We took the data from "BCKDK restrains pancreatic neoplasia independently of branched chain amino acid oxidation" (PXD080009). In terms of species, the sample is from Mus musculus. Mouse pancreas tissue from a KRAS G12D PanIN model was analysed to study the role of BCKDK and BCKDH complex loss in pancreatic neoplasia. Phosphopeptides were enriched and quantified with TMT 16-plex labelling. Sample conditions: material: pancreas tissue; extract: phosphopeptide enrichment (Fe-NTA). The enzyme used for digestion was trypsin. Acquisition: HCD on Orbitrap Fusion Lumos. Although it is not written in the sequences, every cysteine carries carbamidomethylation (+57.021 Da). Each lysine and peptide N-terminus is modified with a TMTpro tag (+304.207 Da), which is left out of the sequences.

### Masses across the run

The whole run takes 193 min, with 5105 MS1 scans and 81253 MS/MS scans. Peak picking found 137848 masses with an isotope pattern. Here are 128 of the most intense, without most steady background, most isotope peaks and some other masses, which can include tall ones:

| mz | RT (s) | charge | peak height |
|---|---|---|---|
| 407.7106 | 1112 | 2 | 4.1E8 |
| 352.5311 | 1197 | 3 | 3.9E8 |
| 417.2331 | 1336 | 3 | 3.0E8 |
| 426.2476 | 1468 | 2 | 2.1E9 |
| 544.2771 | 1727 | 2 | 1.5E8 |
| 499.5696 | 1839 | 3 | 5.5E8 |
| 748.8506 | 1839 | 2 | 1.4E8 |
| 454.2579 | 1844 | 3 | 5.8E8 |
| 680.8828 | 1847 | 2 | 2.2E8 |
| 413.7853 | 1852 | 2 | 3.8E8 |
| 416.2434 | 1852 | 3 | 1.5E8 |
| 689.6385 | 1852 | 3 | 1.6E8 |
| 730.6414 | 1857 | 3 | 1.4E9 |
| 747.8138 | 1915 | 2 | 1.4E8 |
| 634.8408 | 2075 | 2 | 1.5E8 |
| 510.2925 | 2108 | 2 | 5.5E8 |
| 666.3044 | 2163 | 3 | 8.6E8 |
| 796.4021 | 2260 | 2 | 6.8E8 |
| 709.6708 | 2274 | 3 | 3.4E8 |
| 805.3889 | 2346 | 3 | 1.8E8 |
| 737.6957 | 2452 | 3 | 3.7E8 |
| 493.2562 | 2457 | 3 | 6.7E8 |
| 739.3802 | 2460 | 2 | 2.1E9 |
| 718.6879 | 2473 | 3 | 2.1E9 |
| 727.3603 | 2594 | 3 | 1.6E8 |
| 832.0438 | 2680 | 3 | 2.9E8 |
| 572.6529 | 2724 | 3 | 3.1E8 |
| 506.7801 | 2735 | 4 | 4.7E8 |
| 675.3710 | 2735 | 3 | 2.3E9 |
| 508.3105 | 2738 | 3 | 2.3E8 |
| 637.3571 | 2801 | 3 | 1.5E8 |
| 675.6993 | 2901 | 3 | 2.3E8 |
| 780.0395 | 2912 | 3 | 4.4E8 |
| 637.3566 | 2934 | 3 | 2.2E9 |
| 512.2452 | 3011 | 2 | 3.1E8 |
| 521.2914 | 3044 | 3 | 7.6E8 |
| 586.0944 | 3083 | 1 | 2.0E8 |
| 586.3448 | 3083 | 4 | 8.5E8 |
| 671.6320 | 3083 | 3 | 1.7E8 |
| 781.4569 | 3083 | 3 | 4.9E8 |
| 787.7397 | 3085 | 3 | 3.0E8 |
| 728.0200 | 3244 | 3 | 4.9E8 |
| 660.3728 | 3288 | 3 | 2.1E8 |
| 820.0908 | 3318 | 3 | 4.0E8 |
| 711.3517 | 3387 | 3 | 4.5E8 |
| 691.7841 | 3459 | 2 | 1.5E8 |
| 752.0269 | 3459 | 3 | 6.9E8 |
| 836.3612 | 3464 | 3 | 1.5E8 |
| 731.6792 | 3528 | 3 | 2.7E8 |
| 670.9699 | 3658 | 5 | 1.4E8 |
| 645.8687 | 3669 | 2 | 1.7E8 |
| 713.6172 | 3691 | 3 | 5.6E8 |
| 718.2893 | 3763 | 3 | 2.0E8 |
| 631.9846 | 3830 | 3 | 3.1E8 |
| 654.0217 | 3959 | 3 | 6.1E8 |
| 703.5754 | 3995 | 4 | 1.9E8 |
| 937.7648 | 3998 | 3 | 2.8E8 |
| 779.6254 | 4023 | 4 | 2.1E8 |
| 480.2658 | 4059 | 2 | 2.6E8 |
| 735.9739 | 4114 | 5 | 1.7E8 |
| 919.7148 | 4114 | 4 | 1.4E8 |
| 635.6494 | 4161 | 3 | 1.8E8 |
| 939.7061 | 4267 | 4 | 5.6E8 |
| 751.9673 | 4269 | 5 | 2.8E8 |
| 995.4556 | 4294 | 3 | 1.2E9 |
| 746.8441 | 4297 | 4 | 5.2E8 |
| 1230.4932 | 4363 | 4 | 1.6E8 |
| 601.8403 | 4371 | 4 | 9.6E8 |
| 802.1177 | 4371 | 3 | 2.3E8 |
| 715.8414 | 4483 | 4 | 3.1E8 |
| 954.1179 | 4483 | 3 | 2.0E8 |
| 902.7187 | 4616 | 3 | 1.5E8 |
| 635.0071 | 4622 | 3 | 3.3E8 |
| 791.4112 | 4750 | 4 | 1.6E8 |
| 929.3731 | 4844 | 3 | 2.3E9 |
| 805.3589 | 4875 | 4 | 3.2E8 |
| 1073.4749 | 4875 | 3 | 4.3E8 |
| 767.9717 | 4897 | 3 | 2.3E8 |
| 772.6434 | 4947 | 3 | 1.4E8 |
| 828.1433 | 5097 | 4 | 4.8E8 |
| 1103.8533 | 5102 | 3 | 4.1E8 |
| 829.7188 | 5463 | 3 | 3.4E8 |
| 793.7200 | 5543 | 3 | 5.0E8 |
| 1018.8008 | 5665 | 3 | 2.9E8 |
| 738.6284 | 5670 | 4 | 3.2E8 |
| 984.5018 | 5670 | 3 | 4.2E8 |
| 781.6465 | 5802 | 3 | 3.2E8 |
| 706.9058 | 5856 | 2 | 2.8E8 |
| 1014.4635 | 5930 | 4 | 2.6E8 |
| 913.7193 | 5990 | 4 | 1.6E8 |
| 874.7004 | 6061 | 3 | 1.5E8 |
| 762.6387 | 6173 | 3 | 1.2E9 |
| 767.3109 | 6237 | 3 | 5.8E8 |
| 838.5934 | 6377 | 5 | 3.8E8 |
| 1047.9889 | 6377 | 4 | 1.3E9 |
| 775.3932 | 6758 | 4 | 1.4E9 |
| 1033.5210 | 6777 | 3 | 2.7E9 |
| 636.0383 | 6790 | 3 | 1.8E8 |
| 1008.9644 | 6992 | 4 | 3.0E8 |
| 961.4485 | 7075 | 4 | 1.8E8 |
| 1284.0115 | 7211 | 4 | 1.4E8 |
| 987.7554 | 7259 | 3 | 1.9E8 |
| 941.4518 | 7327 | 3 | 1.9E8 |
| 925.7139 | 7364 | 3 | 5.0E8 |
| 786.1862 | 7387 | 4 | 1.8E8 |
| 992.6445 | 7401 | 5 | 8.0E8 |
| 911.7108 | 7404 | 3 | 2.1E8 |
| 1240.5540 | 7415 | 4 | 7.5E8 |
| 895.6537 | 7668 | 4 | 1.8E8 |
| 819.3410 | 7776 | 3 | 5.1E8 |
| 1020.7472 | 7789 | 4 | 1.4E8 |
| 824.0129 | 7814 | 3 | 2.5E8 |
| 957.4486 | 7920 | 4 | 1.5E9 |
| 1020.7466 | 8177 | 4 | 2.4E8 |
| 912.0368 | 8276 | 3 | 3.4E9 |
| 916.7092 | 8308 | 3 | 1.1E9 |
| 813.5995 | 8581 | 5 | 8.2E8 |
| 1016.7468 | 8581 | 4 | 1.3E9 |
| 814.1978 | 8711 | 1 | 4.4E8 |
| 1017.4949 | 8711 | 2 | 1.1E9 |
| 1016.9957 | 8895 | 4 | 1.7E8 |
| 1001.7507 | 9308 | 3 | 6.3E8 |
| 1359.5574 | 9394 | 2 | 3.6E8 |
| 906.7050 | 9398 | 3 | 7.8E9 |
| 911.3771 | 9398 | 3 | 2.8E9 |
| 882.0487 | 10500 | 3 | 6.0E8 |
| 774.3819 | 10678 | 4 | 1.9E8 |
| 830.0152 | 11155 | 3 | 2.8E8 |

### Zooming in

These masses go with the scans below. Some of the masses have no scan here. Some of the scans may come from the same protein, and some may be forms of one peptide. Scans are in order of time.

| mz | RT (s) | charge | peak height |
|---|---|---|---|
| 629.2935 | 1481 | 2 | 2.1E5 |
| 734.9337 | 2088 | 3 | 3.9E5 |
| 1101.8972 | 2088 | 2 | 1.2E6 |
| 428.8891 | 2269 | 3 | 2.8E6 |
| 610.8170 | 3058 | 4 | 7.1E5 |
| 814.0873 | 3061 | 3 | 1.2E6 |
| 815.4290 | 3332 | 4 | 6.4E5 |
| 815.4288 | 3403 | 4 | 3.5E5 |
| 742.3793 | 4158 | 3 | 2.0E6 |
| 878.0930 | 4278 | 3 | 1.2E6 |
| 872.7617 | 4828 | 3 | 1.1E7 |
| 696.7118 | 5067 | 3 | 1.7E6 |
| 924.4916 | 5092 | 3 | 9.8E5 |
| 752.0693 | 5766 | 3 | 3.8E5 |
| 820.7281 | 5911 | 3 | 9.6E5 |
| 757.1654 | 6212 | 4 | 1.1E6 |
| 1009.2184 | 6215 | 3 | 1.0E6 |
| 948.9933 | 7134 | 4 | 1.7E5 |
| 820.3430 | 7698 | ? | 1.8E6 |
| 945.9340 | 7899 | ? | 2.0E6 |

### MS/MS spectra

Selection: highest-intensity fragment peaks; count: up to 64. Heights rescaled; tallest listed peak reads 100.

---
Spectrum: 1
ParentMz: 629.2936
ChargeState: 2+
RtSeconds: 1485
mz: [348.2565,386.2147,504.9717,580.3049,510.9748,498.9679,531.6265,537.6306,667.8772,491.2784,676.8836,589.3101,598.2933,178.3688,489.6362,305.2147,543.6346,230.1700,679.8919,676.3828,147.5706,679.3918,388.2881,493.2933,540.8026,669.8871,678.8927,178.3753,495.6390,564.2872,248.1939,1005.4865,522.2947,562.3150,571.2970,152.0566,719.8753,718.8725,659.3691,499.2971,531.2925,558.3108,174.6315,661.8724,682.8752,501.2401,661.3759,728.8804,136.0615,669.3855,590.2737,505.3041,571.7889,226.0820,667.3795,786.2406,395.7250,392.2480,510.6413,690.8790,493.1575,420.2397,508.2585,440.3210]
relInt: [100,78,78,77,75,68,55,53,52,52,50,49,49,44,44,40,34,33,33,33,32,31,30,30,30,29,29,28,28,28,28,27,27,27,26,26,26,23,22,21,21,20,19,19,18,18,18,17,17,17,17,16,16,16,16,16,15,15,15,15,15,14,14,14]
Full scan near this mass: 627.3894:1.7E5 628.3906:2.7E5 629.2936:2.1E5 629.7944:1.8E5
Annotated peaks: 305.2147: whole tag, 386.2147: y4, 392.2480: b1, 493.2933: b2, 501.2401: y5, 562.3150: b3-H3PO4, 580.3049: precursor-H3PO4^2, 598.2933: y6, 659.3691: b4-H3PO4
Shortlist:
* STS(ph)PDGGPR, probability 98%
Protein: GRB10-interacting GYF protein 1 (Gigyf1, Q99MR1)

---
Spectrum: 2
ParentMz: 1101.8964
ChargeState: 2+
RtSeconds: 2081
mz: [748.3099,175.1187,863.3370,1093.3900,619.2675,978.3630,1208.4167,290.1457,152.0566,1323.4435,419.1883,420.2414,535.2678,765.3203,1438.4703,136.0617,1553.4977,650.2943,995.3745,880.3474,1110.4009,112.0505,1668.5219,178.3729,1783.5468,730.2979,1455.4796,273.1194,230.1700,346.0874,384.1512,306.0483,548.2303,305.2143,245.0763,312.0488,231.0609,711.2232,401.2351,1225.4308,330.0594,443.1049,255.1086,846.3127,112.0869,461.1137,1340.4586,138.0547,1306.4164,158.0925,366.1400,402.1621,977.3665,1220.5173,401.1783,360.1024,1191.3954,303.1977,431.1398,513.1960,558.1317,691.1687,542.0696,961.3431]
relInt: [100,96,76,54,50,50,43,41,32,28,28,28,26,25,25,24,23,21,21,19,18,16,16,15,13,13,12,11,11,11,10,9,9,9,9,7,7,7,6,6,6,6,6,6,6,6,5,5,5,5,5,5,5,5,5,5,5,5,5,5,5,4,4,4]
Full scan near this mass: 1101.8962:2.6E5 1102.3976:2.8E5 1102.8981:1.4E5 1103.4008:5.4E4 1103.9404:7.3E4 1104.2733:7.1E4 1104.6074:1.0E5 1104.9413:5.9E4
Annotated peaks: 112.0869: immonium R-NH3, 158.0925: y1-NH3, 175.1187: y1, 231.0609: DD internal, 245.0763: DE internal, 273.1194: y2-NH3, 290.1457: y2, 305.2143: whole tag, 346.0874: DDD internal, 360.1024: DDE internal, 401.1783: y3-H2O, 402.1621: y3-NH3, 419.1883: y3, 420.2414: b1, 431.1398: DDEA internal, 461.1137: DDDD internal, 535.2678: b2, 548.2303: y4, 619.2675: y5, 650.2943: b3, 711.2232: y12-NH3^2, 730.2979: y6-H2O, 748.3099: y6, 765.3203: b4, 846.3127: y7-NH3, 863.3370: y7, 880.3474: b5, 961.3431: y8-NH3, 977.3665: b6-H2O, 978.3630: y8, 995.3745: b6, 1093.3900: y9, 1110.4009: b7, 1191.3954: y10-NH3, 1208.4167: y10, 1225.4308: b8, 1306.4164: y11-NH3, 1323.4435: y11, 1340.4586: b9, 1438.4703: y12, 1455.4796: b10, 1553.4977: y13, 1668.5219: y14, 1783.5468: y15
Shortlist:
* DDDDDDDDDDEAEEDR, probability 99%
Protein: HCLS1-associated protein X-1 (Hax1, O35387)

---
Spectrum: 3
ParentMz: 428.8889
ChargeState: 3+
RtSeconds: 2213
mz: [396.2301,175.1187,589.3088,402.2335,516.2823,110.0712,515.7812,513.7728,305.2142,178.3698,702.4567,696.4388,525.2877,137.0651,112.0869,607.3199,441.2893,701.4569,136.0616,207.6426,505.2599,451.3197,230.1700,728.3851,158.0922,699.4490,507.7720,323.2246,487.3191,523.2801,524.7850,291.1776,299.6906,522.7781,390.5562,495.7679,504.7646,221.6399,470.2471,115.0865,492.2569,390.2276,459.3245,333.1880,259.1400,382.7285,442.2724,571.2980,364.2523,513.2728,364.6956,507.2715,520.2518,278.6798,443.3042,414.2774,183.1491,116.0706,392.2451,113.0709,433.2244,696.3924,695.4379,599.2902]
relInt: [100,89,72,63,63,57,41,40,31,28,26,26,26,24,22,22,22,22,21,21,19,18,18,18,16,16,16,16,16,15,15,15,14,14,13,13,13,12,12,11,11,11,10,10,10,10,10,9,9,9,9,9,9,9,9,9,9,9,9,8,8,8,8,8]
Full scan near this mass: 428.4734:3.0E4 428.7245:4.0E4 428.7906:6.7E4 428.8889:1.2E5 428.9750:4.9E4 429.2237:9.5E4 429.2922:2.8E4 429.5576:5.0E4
Annotated peaks: 110.0712: immonium H, 112.0869: immonium R-NH3, 158.0922: y1-NH3, 175.1187: y1, 221.6399: b1^2, 259.1400: y2-NH3, 291.1776: b2-NH3^2, 299.6906: b2^2, 305.2142: whole tag, 382.7285: b4-H3PO4^2, 396.2301: precursor-H3PO4^3, 414.2774: a1, 442.2724: b1, 492.2569: y4-H3PO4, 589.3088: y5-H3PO4
Shortlist:
* HRPS(ph)FTR, probability 98%
Protein: Cordon-bleu protein-like 1 (Cobll1, Q3UMF0)

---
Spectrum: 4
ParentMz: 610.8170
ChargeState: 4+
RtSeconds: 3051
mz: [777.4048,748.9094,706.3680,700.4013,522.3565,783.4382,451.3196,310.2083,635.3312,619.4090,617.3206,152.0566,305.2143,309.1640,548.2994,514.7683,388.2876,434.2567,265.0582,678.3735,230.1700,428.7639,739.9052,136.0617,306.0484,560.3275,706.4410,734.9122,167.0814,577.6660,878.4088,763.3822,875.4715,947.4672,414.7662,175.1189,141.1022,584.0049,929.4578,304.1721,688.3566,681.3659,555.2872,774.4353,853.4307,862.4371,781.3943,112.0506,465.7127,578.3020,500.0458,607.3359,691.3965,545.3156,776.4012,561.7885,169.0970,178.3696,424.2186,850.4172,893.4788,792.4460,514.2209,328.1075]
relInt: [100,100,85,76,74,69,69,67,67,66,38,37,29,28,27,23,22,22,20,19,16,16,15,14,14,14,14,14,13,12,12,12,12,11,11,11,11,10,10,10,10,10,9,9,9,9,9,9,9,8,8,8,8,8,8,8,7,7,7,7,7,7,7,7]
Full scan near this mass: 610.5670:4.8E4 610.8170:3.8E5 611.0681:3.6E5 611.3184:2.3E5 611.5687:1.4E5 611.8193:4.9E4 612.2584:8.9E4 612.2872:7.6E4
Annotated peaks: 141.1022: AP-CO internal, 169.0970: AP internal, 265.0582: PS(ph) internal, 305.2143: whole tag, 310.2083: y3^2, 434.2567: b1, 451.3196: y1, 522.3565: y2, 545.3156: y8^2, 548.2994: b2, 555.2872: y13^3, 607.3359: a3, 617.3206: b3-H2O, 619.4090: y3, 635.3312: b3, 678.3735: a4, 688.3566: b4-H2O, 691.3965: y11-H2O^2, 700.4013: y11^2, 706.3680: b4, 706.4410: y4, 734.9122: y12-H3PO4^2, 777.4048: b5, 783.4382: y13-H3PO4^2, 862.4371: b15-H3PO4^2
Shortlist:
* ENSAAPS(ph)PGRPQSASPAK, probability 95%
Protein: Paralemmin-1 (Palm, Q9Z0P4)

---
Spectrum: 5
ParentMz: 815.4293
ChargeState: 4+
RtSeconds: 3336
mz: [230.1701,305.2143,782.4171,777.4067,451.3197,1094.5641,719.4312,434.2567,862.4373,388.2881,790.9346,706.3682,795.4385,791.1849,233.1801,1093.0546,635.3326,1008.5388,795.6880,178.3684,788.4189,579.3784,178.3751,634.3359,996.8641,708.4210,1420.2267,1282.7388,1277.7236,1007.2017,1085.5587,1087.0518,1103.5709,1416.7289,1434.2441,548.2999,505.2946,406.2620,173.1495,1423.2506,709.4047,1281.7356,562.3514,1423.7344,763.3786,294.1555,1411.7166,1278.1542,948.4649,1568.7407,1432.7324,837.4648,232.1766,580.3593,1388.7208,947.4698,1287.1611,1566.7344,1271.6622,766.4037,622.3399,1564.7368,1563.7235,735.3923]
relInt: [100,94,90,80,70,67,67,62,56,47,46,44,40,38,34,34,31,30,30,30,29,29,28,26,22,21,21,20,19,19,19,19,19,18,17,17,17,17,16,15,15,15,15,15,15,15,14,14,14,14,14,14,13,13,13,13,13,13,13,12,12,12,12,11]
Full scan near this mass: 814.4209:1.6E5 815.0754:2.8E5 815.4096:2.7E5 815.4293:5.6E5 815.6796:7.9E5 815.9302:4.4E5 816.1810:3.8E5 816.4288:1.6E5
Relative to scan 4, this peptide measures about 818.45 Da heavier. Shared peaks include that scan's b1, b2, b3, b4, b5 and y1. Shifted by that mass, divided by the ion's charge: that scan's y3^2 to 719.4312 (y7^2 here).
Annotated peaks: 305.2143: whole tag, 406.2620: a1, 434.2567: b1, 451.3197: y1, 548.2999: b2, 562.3514: y2-NH3, 579.3784: y2, 635.3326: b3, 706.3682: b4, 708.4210: y3, 719.4312: y7^2, 777.4067: b5, 790.9346: precursor-H3PO4^4, 791.1849: precursor-H3PO4^4 13C, 837.4648: y4, 862.4373: b15-H3PO4^2, 1271.6622: b10
Shortlist:
* ENSAAPSPGRPQSAS(ph)PAKEEQK, probability 80%
* ENSAAPSPGRPQS(ph)ASPAKEEQK, probability 10%
* ENSAAPS(ph)PGRPQSASPAKEEQK, probability 5%
Protein: Paralemmin-1 (Palm, Q9Z0P4)

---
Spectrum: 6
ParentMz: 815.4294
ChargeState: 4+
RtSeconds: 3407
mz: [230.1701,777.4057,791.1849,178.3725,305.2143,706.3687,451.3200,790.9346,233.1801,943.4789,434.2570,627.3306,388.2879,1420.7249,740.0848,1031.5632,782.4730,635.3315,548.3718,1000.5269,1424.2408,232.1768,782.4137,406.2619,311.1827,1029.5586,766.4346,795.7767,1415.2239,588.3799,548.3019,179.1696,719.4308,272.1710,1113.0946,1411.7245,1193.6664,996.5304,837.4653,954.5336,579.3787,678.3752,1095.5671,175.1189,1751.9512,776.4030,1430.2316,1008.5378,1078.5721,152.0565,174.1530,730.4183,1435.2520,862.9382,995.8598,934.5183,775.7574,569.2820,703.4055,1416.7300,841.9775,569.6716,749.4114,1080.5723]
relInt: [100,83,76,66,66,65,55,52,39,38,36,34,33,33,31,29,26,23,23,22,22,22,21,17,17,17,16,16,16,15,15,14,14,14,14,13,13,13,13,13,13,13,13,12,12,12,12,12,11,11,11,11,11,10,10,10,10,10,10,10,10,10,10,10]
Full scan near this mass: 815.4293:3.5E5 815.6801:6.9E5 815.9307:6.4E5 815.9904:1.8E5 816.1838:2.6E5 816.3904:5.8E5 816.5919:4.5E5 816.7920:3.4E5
Against scan 4, this peptide measures about 818.45 Da heavier. The peaks in common include that scan's b1, b2, b3, b4, b5 and y1. Moved by the same mass, divided by the ion's charge: scan 4's y3^2 to 719.4308 (y7^2 here), y8^2 to 954.5336 (y12^2 here).
Annotated peaks: 305.2143: whole tag, 311.1827: PGR internal, 406.2619: a1, 434.2570: b1, 451.3200: y1, 548.3019: b2, 579.3787: y2, 627.3306: b10-H3PO4^2, 635.3315: b3, 678.3752: a4, 706.3687: b4, 719.4308: y7^2, 740.0848: y15^3, 749.4114: a5, 777.4057: b5, 790.9346: precursor-H3PO4^4, 791.1849: precursor-H3PO4^4 13C, 837.4653: y4, 841.9775: y10^2, 943.4789: b7-H3PO4, 954.5336: y12^2
Shortlist:
* ENSAAPS(ph)PGRPQSASPAKEEQK, probability 99%
Protein: Paralemmin-1 (Palm, Q9Z0P4)

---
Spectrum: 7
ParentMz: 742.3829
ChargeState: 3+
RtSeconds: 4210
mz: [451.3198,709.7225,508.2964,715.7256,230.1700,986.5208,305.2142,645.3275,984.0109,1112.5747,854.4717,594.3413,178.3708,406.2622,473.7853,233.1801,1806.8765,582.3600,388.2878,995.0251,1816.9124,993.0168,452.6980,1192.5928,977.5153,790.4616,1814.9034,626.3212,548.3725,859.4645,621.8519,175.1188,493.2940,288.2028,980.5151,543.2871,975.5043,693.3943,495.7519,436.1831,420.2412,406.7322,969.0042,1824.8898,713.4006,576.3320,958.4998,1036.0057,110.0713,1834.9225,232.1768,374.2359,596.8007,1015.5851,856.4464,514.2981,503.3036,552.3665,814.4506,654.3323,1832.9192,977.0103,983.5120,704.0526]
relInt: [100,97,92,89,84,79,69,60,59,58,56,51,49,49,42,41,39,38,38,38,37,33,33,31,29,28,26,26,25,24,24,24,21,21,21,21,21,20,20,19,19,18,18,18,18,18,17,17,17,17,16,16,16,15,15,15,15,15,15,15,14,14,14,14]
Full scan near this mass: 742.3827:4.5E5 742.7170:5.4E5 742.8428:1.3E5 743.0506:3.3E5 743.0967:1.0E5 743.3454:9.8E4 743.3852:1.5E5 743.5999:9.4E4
Annotated peaks: 305.2142: whole tag, 406.2622: b1, 451.3198: y1, 473.7853: b6^2, 493.2940: b2, 508.2964: b7-H3PO4^2, 576.3320: b3-H2O, 582.3600: y2, 594.3413: b3, 596.8007: b8-H2O^2, 709.7225: precursor-H3PO4^3, 713.4006: y3, 790.4616: b5, 814.4506: y4, 958.4998: y6, 1015.5851: b7-H3PO4, 1112.5747: y8
Shortlist:
* TSTPVRS(ph)PGGSTMMK, probability 99%
Protein: Paralemmin-1 (Palm, Q9Z0P4)

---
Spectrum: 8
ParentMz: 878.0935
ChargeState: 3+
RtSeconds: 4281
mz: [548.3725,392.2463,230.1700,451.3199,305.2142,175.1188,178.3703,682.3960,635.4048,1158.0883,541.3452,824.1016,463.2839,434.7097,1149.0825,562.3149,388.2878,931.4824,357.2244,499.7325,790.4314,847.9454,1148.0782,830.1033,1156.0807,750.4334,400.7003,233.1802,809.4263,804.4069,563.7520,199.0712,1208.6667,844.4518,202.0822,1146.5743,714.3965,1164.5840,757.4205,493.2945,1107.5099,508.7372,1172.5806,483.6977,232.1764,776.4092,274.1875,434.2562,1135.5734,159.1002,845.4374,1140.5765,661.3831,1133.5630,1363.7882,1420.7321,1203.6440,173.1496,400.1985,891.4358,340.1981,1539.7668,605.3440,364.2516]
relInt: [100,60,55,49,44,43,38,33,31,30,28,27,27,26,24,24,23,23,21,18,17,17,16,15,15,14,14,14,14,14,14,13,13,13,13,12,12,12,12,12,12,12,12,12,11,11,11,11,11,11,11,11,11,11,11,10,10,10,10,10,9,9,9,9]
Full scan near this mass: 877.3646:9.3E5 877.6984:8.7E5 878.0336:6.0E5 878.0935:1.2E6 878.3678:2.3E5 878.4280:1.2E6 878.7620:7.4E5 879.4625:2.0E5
Annotated peaks: 175.1188: y1, 274.1875: y2, 305.2142: whole tag, 357.2244: y3-CH4SO, 364.2516: a1, 392.2463: b1, 493.2945: b2, 541.3452: y5-CH4SO, 562.3149: b3-H3PO4, 605.3440: y5, 661.3831: b4-H3PO4, 682.3960: y10-CH4SO^2, 714.3965: y10^2, 757.4205: y7-CH4SO, 776.4092: b5-H3PO4, 844.4518: y8-CH4SO, 845.4374: precursor-H3PO4^3, 891.4358: b6-H3PO4, 931.4824: y9-CH4SO, 1107.5099: b8-H3PO4, 1363.7882: y10-CH4SO
Shortlist:
* STS(ph)VDDTDKSSSEAIM(ox)VR, probability 95%
Protein: Cordon-bleu protein-like 1 (Cobll1, Q3UMF0)

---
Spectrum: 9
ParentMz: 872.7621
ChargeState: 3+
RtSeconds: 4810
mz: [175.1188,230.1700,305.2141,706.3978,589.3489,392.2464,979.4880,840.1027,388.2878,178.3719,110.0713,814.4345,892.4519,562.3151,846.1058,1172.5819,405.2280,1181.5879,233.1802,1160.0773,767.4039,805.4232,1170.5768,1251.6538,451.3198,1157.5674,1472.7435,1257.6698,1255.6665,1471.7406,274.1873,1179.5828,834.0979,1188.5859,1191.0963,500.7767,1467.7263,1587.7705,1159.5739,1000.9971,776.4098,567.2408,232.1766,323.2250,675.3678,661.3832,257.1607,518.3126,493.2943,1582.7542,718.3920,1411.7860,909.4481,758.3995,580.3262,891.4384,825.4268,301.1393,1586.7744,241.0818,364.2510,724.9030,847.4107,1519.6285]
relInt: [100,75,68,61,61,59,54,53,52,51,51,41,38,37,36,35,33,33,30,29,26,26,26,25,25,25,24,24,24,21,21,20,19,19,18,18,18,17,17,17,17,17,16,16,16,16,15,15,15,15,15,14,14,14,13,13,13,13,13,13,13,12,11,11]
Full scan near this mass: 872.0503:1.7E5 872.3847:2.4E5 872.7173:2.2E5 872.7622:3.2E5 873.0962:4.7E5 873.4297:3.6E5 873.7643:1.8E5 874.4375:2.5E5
Against scan 8, the neutral mass is about 15.99 Da lighter. Recurring here: scan 8's b1, b2, y1 and y2. Moved by the same mass, divided by the ion's charge: that scan's y5 to 589.3489, y10^2 to 706.3978.
Annotated peaks: 175.1188: y1, 257.1607: y2-NH3, 274.1873: y2, 305.2141: whole tag, 364.2510: a1, 392.2464: b1, 405.2280: y3, 493.2943: b2, 518.3126: y4, 562.3151: b3-H3PO4, 589.3489: y5, 661.3832: b4-H3PO4, 706.3978: y10^2, 718.3920: y6, 776.4098: b5-H3PO4, 805.4232: y7, 814.4345: y12^2, 840.1027: precursor-H3PO4^3, 891.4384: b6-H3PO4, 892.4519: y8, 979.4880: y9, 1000.9971: b14-H3PO4^2, 1411.7860: y10
Shortlist:
* STS(ph)VDDTDKSSSEAIMVR, probability 95%
Protein: Cordon-bleu protein-like 1 (Cobll1, Q3UMF0)

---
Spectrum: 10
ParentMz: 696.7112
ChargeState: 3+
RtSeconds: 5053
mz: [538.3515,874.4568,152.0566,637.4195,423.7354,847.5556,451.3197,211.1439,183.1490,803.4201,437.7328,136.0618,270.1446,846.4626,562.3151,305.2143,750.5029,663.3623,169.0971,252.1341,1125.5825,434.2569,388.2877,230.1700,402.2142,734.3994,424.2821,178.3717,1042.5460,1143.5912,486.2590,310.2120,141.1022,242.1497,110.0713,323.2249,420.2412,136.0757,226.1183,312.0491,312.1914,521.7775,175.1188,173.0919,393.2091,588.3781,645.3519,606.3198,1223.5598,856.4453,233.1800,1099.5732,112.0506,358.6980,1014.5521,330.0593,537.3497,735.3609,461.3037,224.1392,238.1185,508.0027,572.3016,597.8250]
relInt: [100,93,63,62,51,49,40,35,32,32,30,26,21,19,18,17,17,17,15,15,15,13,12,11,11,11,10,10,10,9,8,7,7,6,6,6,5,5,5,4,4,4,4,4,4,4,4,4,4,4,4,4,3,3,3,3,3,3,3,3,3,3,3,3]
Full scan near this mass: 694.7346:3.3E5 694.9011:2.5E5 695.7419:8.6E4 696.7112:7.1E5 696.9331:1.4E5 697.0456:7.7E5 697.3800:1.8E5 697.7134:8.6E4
Annotated peaks: 141.1022: AP-CO internal, 169.0971: AP internal, 173.0919: TA internal, 183.1490: PL-CO internal, 211.1439: PL internal, 252.1341: PAT-H2O internal, 270.1446: PAT internal, 305.2143: whole tag, 310.2120: y3-H2O^2, 312.1914: TPL internal, 424.2821: y5^2, 434.2569: b1, 451.3197: y1, 538.3515: y2, 562.3151: b2, 637.4195: y3, 645.3519: b3-H2O, 663.3623: b3, 734.3994: b4, 750.5029: y4, 803.4201: b5-H3PO4, 847.5556: y5, 874.4568: b6-H3PO4, 1042.5460: b8-H3PO4, 1143.5912: b9-H3PO4, 1223.5598: b9-H2O
Shortlist:
* EQTAS(ph)APATPLVSK, probability 99%
Protein: Cordon-bleu protein-like 1 (Cobll1, Q3UMF0)

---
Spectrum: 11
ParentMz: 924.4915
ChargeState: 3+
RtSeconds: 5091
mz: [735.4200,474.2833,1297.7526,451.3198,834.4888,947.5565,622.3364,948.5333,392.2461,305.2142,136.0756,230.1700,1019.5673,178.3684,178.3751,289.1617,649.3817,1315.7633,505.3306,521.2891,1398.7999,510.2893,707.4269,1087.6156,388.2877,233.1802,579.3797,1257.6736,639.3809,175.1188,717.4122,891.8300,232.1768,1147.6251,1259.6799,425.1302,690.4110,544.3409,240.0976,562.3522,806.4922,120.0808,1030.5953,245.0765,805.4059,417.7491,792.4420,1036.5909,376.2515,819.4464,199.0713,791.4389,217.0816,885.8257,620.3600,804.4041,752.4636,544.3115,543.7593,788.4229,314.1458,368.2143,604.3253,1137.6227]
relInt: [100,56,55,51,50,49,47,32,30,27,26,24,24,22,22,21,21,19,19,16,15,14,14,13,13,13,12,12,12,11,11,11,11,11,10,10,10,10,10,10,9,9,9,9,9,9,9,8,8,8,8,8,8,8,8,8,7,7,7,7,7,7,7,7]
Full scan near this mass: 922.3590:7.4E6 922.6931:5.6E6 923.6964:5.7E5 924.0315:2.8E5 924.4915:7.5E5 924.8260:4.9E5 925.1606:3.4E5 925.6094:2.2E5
Annotated peaks: 175.1188: y1, 289.1617: y2, 305.2142: whole tag, 314.1458: NAQ internal, 392.2461: b1, 474.2833: y5^2, 521.2891: b2, 544.3115: y7-H3PO4^2, 544.3409: KE-H2O internal, 562.3522: KE internal, 604.3253: b3-H2O, 622.3364: b3, 649.3817: y9-H3PO4^2, 707.4269: a4, 717.4122: b4-H2O, 735.4200: b4, 804.4041: y11-NH3^2, 806.4922: a5, 834.4888: b5, 891.8300: precursor-H3PO4^3, 947.5565: y5, 948.5333: b6, 1019.5673: b7, 1030.5953: y6-H3PO4, 1087.6156: y7-H3PO4, 1147.6251: b8, 1257.6736: b9-H2O, 1297.7526: y9-H3PO4, 1398.7999: y10-H3PO4
Shortlist:
* SETLVNAQQTPLGT(ph)PKENR, probability 99%
Protein: Paralemmin-1 (Palm, Q9Z0P4)

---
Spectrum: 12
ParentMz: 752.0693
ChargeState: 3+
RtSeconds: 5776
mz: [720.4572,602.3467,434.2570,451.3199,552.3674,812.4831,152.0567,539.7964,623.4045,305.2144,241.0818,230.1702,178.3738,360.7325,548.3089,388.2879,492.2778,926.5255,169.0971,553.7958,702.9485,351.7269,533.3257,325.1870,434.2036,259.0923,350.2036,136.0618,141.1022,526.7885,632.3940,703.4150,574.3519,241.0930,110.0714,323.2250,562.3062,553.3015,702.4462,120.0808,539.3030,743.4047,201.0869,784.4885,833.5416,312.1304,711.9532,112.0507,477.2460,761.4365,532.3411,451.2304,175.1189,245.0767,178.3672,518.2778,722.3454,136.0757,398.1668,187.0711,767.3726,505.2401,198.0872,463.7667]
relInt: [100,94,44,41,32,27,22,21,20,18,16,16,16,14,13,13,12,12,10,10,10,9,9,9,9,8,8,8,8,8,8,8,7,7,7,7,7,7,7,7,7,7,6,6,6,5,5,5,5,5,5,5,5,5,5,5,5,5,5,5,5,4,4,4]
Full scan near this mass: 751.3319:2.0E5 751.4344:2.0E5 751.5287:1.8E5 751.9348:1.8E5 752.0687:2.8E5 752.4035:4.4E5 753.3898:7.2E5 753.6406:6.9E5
Annotated peaks: 141.1022: PA-CO internal, 169.0971: PA internal, 201.0869: AE internal, 305.2144: whole tag, 325.1870: PLN internal, 351.7269: y4-H2O^2, 360.7325: y4^2, 434.2570: b1, 451.3199: y1, 552.3674: y2, 574.3519: a3, 602.3467: b3, 623.4045: y3, 702.4462: y4-H2O, 720.4572: y4, 784.4885: a5, 812.4831: b5, 833.5416: y5, 926.5255: b6
Shortlist:
* EPAPLNGS(ph)AAELPATK, probability 99%
Protein: Paralemmin-1 (Palm, Q9Z0P4)

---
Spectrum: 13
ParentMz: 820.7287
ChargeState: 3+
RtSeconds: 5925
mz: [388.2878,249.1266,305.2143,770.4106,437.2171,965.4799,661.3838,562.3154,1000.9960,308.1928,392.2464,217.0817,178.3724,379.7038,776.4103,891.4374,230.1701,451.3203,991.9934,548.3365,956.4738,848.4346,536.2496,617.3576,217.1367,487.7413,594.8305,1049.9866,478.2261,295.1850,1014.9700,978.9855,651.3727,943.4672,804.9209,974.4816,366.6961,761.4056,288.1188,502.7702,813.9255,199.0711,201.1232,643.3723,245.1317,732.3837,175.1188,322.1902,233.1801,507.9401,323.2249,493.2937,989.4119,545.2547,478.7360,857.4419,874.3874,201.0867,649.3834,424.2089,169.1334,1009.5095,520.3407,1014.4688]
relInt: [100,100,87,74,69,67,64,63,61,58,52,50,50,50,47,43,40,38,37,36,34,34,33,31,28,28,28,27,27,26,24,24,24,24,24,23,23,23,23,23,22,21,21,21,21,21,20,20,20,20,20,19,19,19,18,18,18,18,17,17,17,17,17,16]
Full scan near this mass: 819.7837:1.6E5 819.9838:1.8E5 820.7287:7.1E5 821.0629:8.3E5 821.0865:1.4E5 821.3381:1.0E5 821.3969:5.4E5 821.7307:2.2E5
Compared with scan 9, this peptide measures about 156.10 Da lighter. Shared peaks include scan 9's b1 and b2. Moved by the same mass: that scan's y3 to 249.1266 (y2 here).
Annotated peaks: 249.1266: y2, 288.1188: SEA internal, 305.2143: whole tag, 392.2464: b1, 493.2937: b2, 562.3154: b3-H3PO4, 649.3834: TDK internal, 661.3838: b4-H3PO4, 770.4106: b9-H3PO4^2, 776.4103: b5-H3PO4, 813.9255: b10-H3PO4^2, 857.4419: b11-H3PO4^2, 874.3874: b5, 891.4374: b6-H3PO4, 965.4799: b13-H3PO4^2, 989.4119: b6, 1000.9960: b14-H3PO4^2, 1014.4688: b13^2, 1014.9700: b13^2 13C, 1049.9866: b14^2
Shortlist:
* STS(ph)VDDTDKSSSEAIMV, probability 98%
Protein: Cordon-bleu protein-like 1 (Cobll1, Q3UMF0)

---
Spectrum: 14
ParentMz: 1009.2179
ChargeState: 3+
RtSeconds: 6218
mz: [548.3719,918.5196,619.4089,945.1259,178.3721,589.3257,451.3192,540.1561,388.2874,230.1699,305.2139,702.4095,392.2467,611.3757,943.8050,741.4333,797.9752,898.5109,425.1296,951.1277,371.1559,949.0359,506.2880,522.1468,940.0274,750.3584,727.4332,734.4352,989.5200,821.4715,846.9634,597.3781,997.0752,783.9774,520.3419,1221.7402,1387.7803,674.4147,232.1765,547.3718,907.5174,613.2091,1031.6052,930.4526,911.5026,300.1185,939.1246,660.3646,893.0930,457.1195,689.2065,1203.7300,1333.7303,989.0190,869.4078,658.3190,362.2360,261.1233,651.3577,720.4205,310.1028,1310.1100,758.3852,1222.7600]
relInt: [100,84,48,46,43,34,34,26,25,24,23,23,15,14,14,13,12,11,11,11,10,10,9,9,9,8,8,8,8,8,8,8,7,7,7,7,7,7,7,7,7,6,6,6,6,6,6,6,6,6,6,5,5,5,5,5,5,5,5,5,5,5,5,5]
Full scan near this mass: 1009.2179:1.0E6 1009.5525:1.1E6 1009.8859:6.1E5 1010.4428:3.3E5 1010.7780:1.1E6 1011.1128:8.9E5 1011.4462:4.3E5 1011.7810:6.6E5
Annotated peaks: 261.1233: PY internal, 300.1185: PSD internal, 305.2139: whole tag, 371.1559: PSDA internal, 392.2467: b1, 451.3192: y1, 506.2880: b2, 520.3419: SK internal, 548.3719: y2, 589.3257: b3-H3PO4, 611.3757: b6-H3PO4^2, 619.4089: y3, 651.3577: b6-H2O^2, 660.3646: b6^2, 702.4095: b4-H3PO4, 734.4352: y4, 741.4333: b8-H3PO4^2, 797.9752: b9-H3PO4^2, 821.4715: y5, 846.9634: b9^2, 869.4078: b5-H2O, 898.5109: b11-H3PO4^2, 918.5196: y6, 949.0359: b12-H3PO4^2, 989.0190: b12-H2O^2, 989.5200: b12-NH3^2, 1031.6052: y7, 1221.7402: b6-H3PO4, 1333.7303: y10
Shortlist:
* SNT(ph)ISKPYISNTLPSDAPK, probability 50%
* SNTIS(ph)KPYISNTLPSDAPK, probability 50%
Protein: Cordon-bleu protein-like 1 (Cobll1, Q3UMF0)

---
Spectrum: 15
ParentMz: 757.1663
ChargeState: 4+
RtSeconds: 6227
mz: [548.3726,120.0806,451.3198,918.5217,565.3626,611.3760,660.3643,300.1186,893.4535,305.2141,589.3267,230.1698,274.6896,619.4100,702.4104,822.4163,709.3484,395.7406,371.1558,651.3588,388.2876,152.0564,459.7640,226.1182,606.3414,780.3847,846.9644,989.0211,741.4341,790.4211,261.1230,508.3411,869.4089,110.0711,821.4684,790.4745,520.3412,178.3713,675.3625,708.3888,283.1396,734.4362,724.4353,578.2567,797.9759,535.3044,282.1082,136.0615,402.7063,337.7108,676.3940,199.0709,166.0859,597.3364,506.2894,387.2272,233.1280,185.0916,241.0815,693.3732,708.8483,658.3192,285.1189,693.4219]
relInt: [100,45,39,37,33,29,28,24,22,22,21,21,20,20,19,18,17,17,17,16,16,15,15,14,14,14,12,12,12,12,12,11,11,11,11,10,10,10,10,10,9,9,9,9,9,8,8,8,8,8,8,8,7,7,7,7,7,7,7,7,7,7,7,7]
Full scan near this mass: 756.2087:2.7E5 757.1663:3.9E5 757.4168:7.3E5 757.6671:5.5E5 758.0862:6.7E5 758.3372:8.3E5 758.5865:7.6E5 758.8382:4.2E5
Annotated peaks: 185.0916: PS internal, 233.1280: PY-CO internal, 261.1230: PY internal, 274.6896: y2^2, 282.1082: PSD-H2O internal, 300.1186: PSD internal, 305.2141: whole tag, 371.1558: PSDA internal, 451.3198: y1, 459.7640: y6^2, 506.2894: b2, 520.3412: SK internal, 548.3726: y2, 589.3267: b3-H3PO4, 611.3760: b6-H3PO4^2, 619.4100: y3, 651.3588: b6-H2O^2, 660.3643: b6^2, 693.4219: KPY internal, 702.4104: b4-H3PO4, 734.4362: y4, 741.4341: b8-H3PO4^2, 790.4211: b8^2, 797.9759: b9-H3PO4^2, 821.4684: y5, 846.9644: b9^2, 869.4089: b5-H2O, 918.5217: y6, 989.0211: b12-H2O^2
Shortlist:
* SNT(ph)ISKPYISNTLPSDAPK, probability 85%
* S(ph)NTISKPYISNTLPSDAPK, probability 10%
* SNTIS(ph)KPYISNTLPSDAPK, probability 5%
Protein: Cordon-bleu protein-like 1 (Cobll1, Q3UMF0)

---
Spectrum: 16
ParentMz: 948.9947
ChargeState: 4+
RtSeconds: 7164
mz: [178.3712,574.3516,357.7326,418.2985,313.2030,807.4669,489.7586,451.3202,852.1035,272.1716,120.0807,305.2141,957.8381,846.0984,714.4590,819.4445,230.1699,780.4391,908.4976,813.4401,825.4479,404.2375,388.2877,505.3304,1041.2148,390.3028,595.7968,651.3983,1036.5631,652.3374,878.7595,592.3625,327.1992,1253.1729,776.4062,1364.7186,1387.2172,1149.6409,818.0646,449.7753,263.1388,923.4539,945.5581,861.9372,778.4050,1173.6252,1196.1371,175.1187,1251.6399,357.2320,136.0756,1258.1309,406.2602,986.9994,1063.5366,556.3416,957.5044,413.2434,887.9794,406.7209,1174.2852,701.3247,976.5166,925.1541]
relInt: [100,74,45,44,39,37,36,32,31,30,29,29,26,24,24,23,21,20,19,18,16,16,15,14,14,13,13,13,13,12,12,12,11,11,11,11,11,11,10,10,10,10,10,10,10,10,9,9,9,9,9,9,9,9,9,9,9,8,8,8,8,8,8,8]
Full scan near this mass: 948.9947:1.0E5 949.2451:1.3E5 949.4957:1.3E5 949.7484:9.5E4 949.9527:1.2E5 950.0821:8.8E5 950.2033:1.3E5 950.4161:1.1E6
Annotated peaks: 305.2141: whole tag, 390.3028: a1, 418.2985: b1, 451.3202: y1, 505.3304: b2, 574.3516: b3-H3PO4, 651.3983: y3, 780.4391: y4, 908.4976: y5, 923.4539: b6, 925.1541: y19^3, 957.5044: y20^3, 957.8381: y20^3 13C, 976.5166: y21^3, 1036.5631: y6, 1041.2148: y23^3, 1149.6409: y7, 1196.1371: y15^2, 1387.2172: y19^2
Shortlist:
* ISS(ph)PPGPPGDLEDEEGLKHLQQEAEK, probability 98%
Protein: GRB10-interacting GYF protein 1 (Gigyf1, Q99MR1)

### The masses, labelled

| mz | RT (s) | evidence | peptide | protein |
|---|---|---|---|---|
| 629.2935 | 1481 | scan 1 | STS(ph)PDGGPR | Gigyf1 |
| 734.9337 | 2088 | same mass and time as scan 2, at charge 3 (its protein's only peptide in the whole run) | DDDDDDDDDDEAEEDR | Hax1 (rests on one peptide) |
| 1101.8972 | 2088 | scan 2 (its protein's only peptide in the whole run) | DDDDDDDDDDEAEEDR | Hax1 (rests on one peptide) |
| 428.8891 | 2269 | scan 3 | HRPS(ph)FTR | Cobll1 |
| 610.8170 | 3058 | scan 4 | ENSAAPS(ph)PGRPQSASPAK | Palm |
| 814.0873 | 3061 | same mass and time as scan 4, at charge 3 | ENSAAPS(ph)PGRPQSASPAK | Palm |
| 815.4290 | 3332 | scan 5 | ENSAAPSPGRPQSAS(ph)PAKEEQK (site uncertain) | Palm |
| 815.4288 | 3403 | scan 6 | ENSAAPS(ph)PGRPQSASPAKEEQK | Palm |
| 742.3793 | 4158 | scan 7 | TSTPVRS(ph)PGGSTMMK | Palm |
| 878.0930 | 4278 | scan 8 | STS(ph)VDDTDKSSSEAIM(ox)VR | Cobll1 |
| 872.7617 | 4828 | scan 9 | STS(ph)VDDTDKSSSEAIMVR | Cobll1 |
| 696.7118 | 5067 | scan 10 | EQTAS(ph)APATPLVSK | Cobll1 |
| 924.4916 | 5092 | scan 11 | SETLVNAQQTPLGT(ph)PKENR | Palm |
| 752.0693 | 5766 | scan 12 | EPAPLNGS(ph)AAELPATK | Palm |
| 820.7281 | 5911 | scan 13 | STS(ph)VDDTDKSSSEAIMV | Cobll1 |
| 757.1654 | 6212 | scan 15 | SNT(ph)ISKPYISNTLPSDAPK (site uncertain) | Cobll1 |
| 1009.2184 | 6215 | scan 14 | SNT(ph)ISKPYISNTLPSDAPK (site uncertain) | Cobll1 |
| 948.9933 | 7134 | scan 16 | ISS(ph)PPGPPGDLEDEEGLKHLQQEAEK | Gigyf1 |
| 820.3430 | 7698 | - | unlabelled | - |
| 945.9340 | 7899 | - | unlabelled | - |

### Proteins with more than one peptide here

- Scans 1 and 16: 2 peptides of GRB10-interacting GYF protein 1 (Gigyf1, Q99MR1). These scans cover residues 226-234 and 411-436 of its 1044 residues.
- Scans 3, 8, 9, 10, 13, 14 and 15: 5 peptides of Cordon-bleu protein-like 1 (Cobll1, Q3UMF0). These scans cover residues 296-335 and 364-381 of its 1273 residues.
- Scans 4, 5, 6, 7, 11 and 12: 5 peptides of Paralemmin-1 (Palm, Q9Z0P4). These scans cover residues 110-165 and 338-353 of its 383 residues.